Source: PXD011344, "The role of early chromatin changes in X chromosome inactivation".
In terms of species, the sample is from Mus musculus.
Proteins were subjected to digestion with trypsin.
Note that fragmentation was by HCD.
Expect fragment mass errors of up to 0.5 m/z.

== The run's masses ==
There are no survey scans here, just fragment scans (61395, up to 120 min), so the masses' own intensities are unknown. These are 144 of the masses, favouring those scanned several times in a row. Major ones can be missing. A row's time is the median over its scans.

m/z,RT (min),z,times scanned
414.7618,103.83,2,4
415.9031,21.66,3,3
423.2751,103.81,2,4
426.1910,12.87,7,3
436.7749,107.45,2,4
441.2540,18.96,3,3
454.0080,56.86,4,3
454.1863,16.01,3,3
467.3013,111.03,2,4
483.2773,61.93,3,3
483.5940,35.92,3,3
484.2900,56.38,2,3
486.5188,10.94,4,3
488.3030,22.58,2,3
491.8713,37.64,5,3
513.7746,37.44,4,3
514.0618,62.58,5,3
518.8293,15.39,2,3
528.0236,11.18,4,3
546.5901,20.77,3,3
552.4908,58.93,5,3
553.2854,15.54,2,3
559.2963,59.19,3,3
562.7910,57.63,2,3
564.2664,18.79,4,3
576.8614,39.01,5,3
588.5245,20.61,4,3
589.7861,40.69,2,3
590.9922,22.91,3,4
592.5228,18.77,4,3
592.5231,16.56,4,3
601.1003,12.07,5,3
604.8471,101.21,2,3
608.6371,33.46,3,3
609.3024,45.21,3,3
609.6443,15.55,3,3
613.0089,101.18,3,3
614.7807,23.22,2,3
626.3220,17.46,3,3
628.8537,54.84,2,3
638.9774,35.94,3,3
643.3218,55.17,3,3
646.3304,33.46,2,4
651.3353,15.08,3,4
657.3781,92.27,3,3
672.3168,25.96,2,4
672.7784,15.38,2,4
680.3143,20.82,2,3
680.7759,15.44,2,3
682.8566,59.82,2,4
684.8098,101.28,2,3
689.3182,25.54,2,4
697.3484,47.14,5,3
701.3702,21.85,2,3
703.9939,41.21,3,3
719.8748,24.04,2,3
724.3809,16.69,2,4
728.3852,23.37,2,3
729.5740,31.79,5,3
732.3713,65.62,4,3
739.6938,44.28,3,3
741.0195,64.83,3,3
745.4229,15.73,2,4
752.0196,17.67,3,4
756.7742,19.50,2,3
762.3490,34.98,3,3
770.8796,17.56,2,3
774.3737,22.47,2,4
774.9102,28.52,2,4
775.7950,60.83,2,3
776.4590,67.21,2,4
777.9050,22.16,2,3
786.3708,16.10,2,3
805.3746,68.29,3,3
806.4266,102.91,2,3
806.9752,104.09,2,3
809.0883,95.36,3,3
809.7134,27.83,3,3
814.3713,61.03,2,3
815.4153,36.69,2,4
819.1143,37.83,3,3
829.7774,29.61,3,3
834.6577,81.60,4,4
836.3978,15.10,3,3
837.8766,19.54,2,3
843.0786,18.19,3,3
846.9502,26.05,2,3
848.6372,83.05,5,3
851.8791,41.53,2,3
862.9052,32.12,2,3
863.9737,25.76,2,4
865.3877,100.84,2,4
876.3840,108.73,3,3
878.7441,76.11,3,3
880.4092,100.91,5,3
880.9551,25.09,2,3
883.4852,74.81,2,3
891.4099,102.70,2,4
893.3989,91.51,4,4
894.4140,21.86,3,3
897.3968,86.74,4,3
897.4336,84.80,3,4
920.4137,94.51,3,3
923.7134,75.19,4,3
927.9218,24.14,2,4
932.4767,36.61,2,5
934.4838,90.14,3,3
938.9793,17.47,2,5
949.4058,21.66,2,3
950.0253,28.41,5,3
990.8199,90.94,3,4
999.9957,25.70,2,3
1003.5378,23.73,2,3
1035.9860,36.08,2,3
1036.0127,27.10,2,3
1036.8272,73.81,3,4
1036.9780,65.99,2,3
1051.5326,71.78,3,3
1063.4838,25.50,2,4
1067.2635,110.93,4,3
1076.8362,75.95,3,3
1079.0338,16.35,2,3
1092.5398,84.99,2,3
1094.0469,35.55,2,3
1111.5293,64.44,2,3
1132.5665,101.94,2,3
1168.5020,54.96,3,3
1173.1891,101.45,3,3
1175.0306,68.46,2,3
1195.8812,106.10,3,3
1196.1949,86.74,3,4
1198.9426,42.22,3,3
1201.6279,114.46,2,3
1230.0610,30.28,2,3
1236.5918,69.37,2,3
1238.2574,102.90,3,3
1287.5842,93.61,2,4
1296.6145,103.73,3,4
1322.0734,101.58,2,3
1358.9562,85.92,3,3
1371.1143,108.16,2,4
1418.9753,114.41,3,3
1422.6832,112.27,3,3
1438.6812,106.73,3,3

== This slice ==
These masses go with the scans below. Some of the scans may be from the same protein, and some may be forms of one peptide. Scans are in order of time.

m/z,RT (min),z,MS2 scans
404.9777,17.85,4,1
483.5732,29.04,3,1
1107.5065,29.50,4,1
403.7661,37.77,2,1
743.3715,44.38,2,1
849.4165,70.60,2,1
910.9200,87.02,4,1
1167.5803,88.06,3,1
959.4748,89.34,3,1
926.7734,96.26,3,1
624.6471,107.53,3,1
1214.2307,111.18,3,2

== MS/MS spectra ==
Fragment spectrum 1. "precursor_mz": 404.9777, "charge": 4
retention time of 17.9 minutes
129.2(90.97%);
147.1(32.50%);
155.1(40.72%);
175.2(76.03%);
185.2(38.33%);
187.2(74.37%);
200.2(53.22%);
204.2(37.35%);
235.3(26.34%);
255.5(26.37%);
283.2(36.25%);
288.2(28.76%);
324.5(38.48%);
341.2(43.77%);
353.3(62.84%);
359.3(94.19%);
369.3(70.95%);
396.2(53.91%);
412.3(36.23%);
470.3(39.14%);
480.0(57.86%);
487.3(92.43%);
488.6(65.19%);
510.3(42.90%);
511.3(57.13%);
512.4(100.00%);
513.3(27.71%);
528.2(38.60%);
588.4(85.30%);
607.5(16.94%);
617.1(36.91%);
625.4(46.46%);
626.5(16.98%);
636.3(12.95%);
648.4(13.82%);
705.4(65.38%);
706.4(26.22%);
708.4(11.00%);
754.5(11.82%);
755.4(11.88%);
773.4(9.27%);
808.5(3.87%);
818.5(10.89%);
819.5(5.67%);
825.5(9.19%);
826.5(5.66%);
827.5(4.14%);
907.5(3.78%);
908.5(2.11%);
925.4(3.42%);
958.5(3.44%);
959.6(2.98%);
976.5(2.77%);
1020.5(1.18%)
Suggested sequence: QATINIGTIGHVAHGK (99%)
From: Eukaryotic translation initiation factor 2 subunit 3, X-linked (Eif2s3x, Q9Z0N1) (or a close relative)
Assigned peaks: 129.2 y1-H2O, 147.1 y1, 200.2 b2, 204.2 y2, 341.2 y3, 353.3 y7 2+, 412.3 y4, 488.6 y10 2+, 510.3 b5-H2O, 511.3 y5, 528.2 b5, 648.4 y6, 705.4 y7, 706.4 y7 isotope, 818.5 y8, 819.5 y8 isotope, 958.5 y10-H2O, 976.5 y10

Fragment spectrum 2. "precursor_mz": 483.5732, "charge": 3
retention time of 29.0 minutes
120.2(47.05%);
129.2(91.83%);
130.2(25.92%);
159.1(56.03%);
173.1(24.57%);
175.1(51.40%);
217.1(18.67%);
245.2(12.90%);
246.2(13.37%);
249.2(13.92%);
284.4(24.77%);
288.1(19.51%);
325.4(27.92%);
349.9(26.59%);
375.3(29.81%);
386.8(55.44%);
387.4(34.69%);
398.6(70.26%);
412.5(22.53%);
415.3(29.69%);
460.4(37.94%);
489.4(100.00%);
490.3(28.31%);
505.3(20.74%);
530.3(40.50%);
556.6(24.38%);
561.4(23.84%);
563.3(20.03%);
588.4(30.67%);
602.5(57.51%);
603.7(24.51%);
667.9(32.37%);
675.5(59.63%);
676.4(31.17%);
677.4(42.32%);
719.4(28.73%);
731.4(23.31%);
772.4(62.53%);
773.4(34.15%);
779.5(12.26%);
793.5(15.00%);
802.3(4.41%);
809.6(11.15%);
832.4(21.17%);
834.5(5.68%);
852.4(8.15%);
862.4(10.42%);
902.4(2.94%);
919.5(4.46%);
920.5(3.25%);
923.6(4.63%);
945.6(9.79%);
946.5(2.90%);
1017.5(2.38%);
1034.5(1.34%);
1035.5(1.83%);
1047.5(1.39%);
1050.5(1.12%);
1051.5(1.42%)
Suggested sequence: GGKGDDFPWWKR (99%)
From: Mitochondrial inner membrane m-AAA protease component AFG3L1 (Afg3l1, Q920A7)
Assigned peaks: 120.2 imm(F), 159.1 imm(W), 175.1 y1, 245.2 y3 2+, 386.8 y5 2+, 415.3 b5, 460.4 y6 2+, 489.4 y3, 490.3 y3 isotope, 530.3 b6, 667.9 y10 2+, 675.5 y4, 676.4 y4 isotope, 677.4 b7, 772.4 y5, 773.4 y5 isotope, 919.5 y6, 920.5 y6 isotope, 1017.5 y7-NH3, 1034.5 y7

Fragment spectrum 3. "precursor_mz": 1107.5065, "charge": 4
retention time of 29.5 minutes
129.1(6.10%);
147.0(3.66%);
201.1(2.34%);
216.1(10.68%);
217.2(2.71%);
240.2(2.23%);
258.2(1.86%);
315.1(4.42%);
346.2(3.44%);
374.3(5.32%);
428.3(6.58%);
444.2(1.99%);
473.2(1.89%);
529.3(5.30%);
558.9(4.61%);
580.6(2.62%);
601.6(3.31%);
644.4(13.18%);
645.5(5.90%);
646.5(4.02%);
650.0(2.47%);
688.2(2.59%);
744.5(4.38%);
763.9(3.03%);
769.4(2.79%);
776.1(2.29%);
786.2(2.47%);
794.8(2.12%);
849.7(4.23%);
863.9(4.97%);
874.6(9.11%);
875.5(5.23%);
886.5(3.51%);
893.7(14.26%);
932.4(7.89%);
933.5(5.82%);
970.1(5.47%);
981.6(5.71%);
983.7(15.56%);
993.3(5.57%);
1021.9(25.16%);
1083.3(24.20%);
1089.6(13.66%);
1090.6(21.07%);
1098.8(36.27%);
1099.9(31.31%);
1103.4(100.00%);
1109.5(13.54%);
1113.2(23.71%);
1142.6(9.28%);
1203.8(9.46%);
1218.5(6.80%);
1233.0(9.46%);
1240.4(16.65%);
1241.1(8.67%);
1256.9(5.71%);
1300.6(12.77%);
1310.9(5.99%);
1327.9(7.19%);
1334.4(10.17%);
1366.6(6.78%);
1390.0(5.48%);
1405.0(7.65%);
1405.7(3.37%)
Suggested sequence: SQVEDAEDREDTVSEEKPESHNHGQNLFQSANSSDTPALK picked at isotope +1 (95%)
From: WD repeat and HMG-box DNA-binding protein 1 (Wdhd1, P59328)
Assigned peaks: 129.1 y1-H2O, 147.0 y1, 216.1 b2, 315.1 b3, 428.3 y4, 444.2 b4, 529.3 y5, 644.4 y6, 645.5 y6 isotope, 688.2 b12 2+, 932.4 y9, 933.5 y9 isotope, 983.7 b26 3+, 1083.3 y20 2+, 1090.6 y11, 1113.2 b29 3+, 1142.6 b10-NH3, 1203.8 b32 3+, 1218.5 y12, 1233.0 b33 3+, 1240.4 y23 2+

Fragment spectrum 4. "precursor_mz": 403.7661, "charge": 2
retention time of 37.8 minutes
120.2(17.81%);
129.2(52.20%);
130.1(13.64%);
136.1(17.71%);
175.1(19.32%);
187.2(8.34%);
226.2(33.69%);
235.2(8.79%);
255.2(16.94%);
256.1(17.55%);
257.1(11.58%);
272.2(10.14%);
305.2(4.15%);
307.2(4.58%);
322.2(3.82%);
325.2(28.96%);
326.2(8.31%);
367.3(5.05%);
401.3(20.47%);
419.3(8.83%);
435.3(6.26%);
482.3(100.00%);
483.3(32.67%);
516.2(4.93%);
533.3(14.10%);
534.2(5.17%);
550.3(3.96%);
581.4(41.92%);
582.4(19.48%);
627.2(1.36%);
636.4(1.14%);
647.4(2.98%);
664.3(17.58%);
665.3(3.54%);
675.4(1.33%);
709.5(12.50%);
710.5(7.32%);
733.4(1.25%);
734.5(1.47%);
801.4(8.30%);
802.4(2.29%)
Suggested sequence: not identified

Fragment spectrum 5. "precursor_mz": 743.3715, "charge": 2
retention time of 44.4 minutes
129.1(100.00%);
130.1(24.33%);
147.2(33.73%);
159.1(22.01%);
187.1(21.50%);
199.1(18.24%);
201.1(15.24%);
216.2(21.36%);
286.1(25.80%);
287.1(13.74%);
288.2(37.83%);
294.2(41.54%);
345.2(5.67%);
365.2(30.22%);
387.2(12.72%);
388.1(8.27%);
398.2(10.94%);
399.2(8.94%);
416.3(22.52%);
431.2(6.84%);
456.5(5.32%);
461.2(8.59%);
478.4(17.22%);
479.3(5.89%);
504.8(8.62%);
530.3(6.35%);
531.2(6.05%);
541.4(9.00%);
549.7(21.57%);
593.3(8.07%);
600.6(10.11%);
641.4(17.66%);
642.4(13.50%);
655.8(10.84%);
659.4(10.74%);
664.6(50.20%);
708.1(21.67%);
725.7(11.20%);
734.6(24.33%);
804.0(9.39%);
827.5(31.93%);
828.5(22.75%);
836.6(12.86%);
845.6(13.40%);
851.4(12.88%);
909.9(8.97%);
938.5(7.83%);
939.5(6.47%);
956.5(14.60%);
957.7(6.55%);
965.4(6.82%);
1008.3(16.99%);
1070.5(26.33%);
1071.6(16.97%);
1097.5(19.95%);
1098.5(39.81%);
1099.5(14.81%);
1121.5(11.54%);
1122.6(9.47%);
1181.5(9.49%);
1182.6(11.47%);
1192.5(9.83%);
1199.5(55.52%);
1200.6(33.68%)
Suggested sequence: ASKENEWYLAFK (99%)
From: DNA mismatch repair protein Msh2 (Msh2, P43247)
Assigned peaks: 129.1 y1-H2O, 147.2 y1, 287.1 b3, 294.2 y2, 365.2 y3, 398.2 b4-H2O, 416.3 b4, 478.4 y4, 479.3 y4 isotope, 504.8 b8 2+, 530.3 b5, 600.6 y9 2+, 641.4 y5, 659.4 b6, 664.6 y10 2+, 708.1 y11 2+, 734.6 p-H2O 2+, 827.5 y6, 938.5 y7-H2O, 956.5 y7, 1070.5 y8, 1071.6 y8 isotope, 1121.5 b9, 1122.6 b9 isotope, 1181.5 y9-H2O, 1182.6 y9-NH3, 1192.5 b10, 1199.5 y9, 1200.6 y9 isotope

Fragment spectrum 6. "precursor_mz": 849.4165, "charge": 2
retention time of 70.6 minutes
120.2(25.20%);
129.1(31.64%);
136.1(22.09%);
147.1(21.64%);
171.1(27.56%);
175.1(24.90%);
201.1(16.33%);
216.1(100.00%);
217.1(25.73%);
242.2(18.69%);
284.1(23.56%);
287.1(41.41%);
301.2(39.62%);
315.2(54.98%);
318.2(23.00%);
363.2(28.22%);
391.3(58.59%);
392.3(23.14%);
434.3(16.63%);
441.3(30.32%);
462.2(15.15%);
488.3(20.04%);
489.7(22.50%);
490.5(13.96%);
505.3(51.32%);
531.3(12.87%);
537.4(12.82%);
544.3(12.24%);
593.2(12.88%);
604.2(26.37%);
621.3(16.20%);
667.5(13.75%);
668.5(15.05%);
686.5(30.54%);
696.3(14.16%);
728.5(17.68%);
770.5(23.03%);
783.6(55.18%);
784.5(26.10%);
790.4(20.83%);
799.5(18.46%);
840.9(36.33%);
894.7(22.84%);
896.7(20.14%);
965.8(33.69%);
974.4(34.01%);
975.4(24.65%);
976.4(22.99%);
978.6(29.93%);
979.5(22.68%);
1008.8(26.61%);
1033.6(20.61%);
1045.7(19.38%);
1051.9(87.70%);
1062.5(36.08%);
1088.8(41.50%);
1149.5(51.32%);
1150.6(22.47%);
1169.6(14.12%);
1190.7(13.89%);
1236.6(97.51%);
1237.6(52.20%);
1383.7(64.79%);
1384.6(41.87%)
Suggested sequence: SGAVFSSSQGWVNPFK (99%)
From: WD repeat and HMG-box DNA-binding protein 1 (Wdhd1, P59328)
Assigned peaks: 120.2 imm(F), 129.1 y1-H2O, 147.1 y1, 216.1 b3, 315.2 b4, 391.3 y3, 434.3 a5, 462.2 b5, 488.3 y8 2+ or y4-NH3, 505.3 y4, 531.3 b6-H2O, 604.2 y5, 790.4 y6, 1062.5 y9, 1149.5 y10, 1150.6 y10 isotope, 1236.6 y11, 1237.6 y11 isotope, 1383.7 y12, 1384.6 y12 isotope

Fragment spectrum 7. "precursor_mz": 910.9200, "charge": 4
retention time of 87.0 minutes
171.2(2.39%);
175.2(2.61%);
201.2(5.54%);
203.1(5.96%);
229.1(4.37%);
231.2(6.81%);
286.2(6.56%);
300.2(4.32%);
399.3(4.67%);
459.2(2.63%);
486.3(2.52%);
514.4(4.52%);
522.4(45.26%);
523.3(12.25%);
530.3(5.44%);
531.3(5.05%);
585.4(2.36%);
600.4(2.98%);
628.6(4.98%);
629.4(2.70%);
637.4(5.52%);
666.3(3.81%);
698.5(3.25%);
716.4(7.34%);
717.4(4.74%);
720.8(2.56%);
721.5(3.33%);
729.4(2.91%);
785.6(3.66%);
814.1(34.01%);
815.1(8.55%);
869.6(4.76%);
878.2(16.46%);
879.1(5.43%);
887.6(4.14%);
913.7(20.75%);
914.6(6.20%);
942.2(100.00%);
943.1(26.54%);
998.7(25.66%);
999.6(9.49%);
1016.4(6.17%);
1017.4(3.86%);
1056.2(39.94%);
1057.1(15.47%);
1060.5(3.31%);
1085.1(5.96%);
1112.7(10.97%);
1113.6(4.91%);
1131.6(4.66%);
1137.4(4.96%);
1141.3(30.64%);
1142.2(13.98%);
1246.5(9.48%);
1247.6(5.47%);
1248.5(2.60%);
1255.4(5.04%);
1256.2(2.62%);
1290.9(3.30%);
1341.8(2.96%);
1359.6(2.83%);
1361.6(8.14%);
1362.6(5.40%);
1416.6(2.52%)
Suggested sequence: TEPMAWNETADLGLDIGAQGEALGYRQDDPSYR picked at isotope +1 (40%) / TEPMAWNETADLGLDIGAQ(+0.98)GEALGYRQDDPSYR (35%) / TEPMAWNETADLGLDIGAQGEALGYRQ(+0.98)DDPSYR (5%) / none of these (20%)
From: Catenin beta-1 (Ctnnb1, Q02248)
Assigned peaks under the best match: 175.2 y1, 203.1 a2, 231.2 b2, 300.2 a3, 459.2 b4, 522.4 y4, 523.3 y4 isotope, 530.3 b5, 600.4 y9 2+, 637.4 y5, 716.4 b6, 785.6 y13 2+, 814.1 y14 2+, 878.2 y15 2+, 913.7 y16 2+, 942.2 y17 2+, 998.7 y18 2+ or b19-H2O 2+, 1056.2 y19 2+, 1060.5 b9, 1112.7 y20 2+, 1131.6 b10, 1141.3 y21 2+, 1246.5 b11, 1247.6 b11 isotope, 1255.4 y23 2+, 1290.9 y24 2+, 1359.6 b12, 1416.6 b13

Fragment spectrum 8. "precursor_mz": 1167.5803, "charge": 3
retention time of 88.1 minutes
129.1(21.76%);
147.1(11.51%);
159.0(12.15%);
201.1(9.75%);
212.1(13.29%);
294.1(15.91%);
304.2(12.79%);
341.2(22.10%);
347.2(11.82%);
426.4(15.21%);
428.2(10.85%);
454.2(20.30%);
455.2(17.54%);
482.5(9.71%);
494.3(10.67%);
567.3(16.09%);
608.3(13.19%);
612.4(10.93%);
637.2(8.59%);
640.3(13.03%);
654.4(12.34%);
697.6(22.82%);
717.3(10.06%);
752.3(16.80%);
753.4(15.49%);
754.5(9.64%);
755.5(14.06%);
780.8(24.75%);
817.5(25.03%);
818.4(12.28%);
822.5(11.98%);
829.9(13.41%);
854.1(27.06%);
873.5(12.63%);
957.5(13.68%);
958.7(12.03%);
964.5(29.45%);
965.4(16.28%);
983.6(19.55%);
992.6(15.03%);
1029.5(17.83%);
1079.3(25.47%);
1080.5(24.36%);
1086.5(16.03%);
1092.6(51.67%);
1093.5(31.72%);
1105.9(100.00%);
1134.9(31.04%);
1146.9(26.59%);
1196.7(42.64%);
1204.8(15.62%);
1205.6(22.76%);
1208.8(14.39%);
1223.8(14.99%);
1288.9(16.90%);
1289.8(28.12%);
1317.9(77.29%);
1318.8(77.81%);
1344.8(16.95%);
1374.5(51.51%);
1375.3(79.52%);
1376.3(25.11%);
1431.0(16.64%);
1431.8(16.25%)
Suggested sequence: VSPNELILGWYATGHDITEHSVLIHEYYSR picked at isotope +1 (30%) / none of these (70%)
From: Eukaryotic translation initiation factor 3 subunit F (Eif3f, Q9DCH4), if the peptide is right
Assigned peaks: 159.0 imm(W), 640.3 b6, 717.3 y5, 817.5 y13 2+, 1079.3 y18 2+, 1092.6 b10-NH3, 1093.5 b10-NH3 isotope, 1317.9 y22 2+, 1374.5 y23 2+, 1431.0 y24 2+

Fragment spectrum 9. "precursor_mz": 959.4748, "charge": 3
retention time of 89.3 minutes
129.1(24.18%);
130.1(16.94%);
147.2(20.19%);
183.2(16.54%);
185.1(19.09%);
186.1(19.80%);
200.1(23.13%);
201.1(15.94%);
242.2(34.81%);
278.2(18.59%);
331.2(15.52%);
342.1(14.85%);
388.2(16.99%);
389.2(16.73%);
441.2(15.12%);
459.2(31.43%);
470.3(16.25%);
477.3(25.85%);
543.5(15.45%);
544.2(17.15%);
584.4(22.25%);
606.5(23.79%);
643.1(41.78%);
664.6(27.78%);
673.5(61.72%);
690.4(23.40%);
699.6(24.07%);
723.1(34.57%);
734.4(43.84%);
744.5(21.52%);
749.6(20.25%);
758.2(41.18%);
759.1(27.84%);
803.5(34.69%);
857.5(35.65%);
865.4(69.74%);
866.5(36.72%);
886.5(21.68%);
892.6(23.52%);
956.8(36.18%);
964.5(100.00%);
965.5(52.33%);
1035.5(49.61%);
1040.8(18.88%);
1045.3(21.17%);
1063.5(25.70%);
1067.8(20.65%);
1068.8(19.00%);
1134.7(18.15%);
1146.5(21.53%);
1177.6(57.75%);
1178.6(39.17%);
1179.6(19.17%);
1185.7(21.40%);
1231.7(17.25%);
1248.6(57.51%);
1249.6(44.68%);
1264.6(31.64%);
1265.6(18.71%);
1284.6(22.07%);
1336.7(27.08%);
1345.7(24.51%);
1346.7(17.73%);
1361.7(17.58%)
Suggested sequence: AQTSKDLLEEDDVALANVVMQEAQMK (99%)
From: Condensin-2 complex subunit D3 (Ncapd3, Q6ZQK0)
Assigned peaks: 129.1 y1-H2O, 147.2 y1, 183.2 b2-NH3, 200.1 b2, 278.2 y2, 388.2 b4, 459.2 y4-H2O, 477.3 y4, 673.5 b12 2+, 723.1 b13 2+, 734.4 y6, 744.5 b7, 749.6 b14-H2O 2+, 758.2 b14 2+, 857.5 b8, 865.4 y7, 866.5 y7 isotope, 956.8 b18 2+, 964.5 y8, 965.5 y8 isotope, 1063.5 y9, 1177.6 y10, 1178.6 y10 isotope, 1248.6 y11, 1249.6 y11 isotope, 1345.7 b12, 1346.7 b12 isotope, 1361.7 y12

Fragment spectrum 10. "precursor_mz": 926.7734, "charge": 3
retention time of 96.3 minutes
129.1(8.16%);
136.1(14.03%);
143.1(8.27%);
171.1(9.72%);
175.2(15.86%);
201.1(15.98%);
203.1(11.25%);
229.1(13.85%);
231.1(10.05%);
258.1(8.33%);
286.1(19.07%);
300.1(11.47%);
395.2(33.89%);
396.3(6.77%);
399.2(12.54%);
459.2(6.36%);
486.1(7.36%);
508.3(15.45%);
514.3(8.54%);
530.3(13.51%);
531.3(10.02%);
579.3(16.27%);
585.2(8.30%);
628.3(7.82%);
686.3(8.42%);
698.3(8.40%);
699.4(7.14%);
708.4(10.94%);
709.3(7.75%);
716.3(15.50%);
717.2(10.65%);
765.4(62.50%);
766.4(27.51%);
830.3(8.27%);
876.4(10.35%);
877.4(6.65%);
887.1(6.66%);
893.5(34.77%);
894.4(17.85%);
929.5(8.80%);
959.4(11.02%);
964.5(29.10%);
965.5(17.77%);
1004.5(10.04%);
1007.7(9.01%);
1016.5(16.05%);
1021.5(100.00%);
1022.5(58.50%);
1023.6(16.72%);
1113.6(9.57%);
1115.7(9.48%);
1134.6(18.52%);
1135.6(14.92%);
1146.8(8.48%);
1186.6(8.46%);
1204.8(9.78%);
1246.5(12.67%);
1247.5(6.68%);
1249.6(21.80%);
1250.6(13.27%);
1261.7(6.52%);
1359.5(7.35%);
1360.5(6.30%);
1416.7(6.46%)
Suggested sequence: TEPMAWNETADLGLDIGAQGEALGYR (99%)
From: Catenin beta-1 (Ctnnb1, Q02248)
Assigned peaks: 136.1 imm(Y), 175.2 y1, 203.1 a2, 231.1 b2, 300.1 a3, 395.2 y3, 396.3 y3 isotope, 459.2 b4, 508.3 y4, 530.3 b5, 579.3 y5, 698.3 b6-H2O, 708.4 y6, 716.3 b6, 765.4 y7, 766.4 y7 isotope, 830.3 b7, 876.4 y8-NH3, 877.4 y8-NH3 isotope, 893.5 y8, 894.4 y8 isotope, 959.4 b8, 964.5 y9, 965.5 y9 isotope, 1004.5 y10-NH3, 1007.7 b19 2+, 1021.5 y10, 1022.5 y10 isotope, 1134.6 y11, 1135.6 y11 isotope, 1246.5 b11, 1247.5 b11 isotope, 1249.6 y12, 1250.6 y12 isotope, 1359.5 b12, 1360.5 b12 isotope, 1416.7 b13

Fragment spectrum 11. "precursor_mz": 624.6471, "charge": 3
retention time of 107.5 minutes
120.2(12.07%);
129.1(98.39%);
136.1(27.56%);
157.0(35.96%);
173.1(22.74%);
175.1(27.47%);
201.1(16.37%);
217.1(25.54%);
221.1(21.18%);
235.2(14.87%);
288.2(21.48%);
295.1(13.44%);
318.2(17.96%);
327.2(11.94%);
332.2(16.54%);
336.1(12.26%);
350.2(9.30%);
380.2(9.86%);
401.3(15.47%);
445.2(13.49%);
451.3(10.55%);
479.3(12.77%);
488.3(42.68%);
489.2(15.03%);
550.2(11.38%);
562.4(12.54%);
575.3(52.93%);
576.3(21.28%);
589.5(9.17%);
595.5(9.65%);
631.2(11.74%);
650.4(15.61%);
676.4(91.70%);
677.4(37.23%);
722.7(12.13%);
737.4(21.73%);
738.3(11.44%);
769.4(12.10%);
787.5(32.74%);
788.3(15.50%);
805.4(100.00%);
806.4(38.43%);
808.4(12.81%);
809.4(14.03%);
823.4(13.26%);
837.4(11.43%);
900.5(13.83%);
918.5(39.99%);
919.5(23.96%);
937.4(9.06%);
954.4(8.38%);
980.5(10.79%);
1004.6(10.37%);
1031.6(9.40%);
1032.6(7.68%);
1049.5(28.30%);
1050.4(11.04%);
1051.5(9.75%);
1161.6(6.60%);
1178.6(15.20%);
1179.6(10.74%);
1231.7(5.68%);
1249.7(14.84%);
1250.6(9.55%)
Suggested sequence: GVSTFMAEM(+15.99)LETASILR (98%)
From: DNA mismatch repair protein Msh2 (Msh2, P43247)
Assigned peaks: 129.1 a2, 157.0 b2, 175.1 y1, 201.1 y3 2+, 288.2 y2, 327.2 b4-H2O, 401.3 y3, 488.3 y4, 489.2 y4 isotope, 823.4 b8, 1031.6 y9-H2O, 1032.6 y9-H2O isotope, 1049.5 y9, 1050.4 y9 isotope, 1161.6 y10-NH3, 1178.6 y10, 1179.6 y10 isotope, 1231.7 y11-H2O, 1249.7 y11, 1250.6 y11 isotope

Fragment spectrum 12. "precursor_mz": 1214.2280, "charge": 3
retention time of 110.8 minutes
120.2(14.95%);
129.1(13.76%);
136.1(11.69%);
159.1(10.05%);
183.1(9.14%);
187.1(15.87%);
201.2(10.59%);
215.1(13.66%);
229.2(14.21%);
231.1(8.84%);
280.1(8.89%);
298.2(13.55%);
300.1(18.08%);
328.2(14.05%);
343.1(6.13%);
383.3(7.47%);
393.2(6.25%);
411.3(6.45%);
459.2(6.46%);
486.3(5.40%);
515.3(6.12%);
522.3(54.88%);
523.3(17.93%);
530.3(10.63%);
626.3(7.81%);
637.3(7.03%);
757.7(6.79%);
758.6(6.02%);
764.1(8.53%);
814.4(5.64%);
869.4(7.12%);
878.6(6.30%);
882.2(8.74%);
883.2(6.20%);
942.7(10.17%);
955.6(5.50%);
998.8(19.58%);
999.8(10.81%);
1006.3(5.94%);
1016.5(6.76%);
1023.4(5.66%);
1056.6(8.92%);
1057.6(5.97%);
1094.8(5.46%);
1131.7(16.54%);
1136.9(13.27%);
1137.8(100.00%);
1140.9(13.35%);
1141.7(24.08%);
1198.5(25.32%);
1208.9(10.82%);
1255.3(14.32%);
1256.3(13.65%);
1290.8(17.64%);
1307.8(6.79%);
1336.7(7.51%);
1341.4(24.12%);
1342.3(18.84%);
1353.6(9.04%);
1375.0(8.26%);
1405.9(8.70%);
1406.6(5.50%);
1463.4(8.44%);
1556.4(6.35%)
Against scan 10, this peptide measures about 862.36 Da heavier. The peaks in common include that scan's b2, b4 and b5.
Suggested sequence: TEPMAWNETADLGLDIGAQGEALGYRQ(+0.98)DDPSYR (70%) / TEPMAWNETADLGLDIGAQ(+0.98)GEALGYRQDDPSYR (10%) / TEPMAWNETADLGLDIGAQGEALGYRQDDPSYR picked at isotope +1 (5%) / none of these (15%)
From: Catenin beta-1 (Ctnnb1, Q02248)
Assigned peaks under the best match: 136.1 imm(Y), 159.1 imm(W), 231.1 b2, 300.1 a3, 328.2 b3, 459.2 b4, 522.3 y4, 523.3 y4 isotope, 530.3 b5, 637.3 y5, 814.4 y14 2+, 878.6 y15 2+, 942.7 y17 2+, 998.8 b19-H2O 2+ or y18 2+, 1056.6 y19 2+, 1131.7 b10 or y31-H2O 3+, 1137.8 y31 3+, 1141.7 y21 2+, 1198.5 y22 2+, 1353.6 y11-NH3, 1405.9 y26 2+, 1463.4 y27 2+, 1556.4 y28 2+

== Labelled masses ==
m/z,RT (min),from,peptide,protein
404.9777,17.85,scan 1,QATINIGTIGHVAHGK,Eif2s3x (or a close relative)
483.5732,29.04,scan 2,GGKGDDFPWWKR,Afg3l1
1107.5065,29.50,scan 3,SQVEDAEDREDTVSEEKPESHNHGQNLFQSANSSDTPALK picked at isotope +1,Wdhd1
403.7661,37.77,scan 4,unknown,-
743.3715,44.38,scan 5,ASKENEWYLAFK,Msh2
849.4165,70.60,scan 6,SGAVFSSSQGWVNPFK,Wdhd1
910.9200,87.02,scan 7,TEPMAWNETADLGLDIGAQGEALGYRQDDPSYR picked at isotope +1 (modification uncertain),Ctnnb1
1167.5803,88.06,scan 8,VSPNELILGWYATGHDITEHSVLIHEYYSR picked at isotope +1 (only a guess),"Eif3f, if the peptide is right"
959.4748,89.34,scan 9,AQTSKDLLEEDDVALANVVMQEAQMK,Ncapd3
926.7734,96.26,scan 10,TEPMAWNETADLGLDIGAQGEALGYR,Ctnnb1
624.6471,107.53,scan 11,GVSTFMAEM(+15.99)LETASILR,Msh2
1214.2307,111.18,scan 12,TEPMAWNETADLGLDIGAQGEALGYRQ(+0.98)DDPSYR (modification uncertain),Ctnnb1

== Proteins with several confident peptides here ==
- Scans 3 and 6: 2 peptides of WD repeat and HMG-box DNA-binding protein 1 (Wdhd1, P59328). These scans cover residues 851-906 of its 1117 residues.
- Scans 5 and 11: 2 peptides of DNA mismatch repair protein Msh2 (Msh2, P43247). These scans cover residues 111-122 and 721-737 of its 935 residues.
- Scans 7, 10 and 12: 2 peptides of Catenin beta-1 (Ctnnb1, Q02248). These scans cover residues 685-717 of its 781 residues.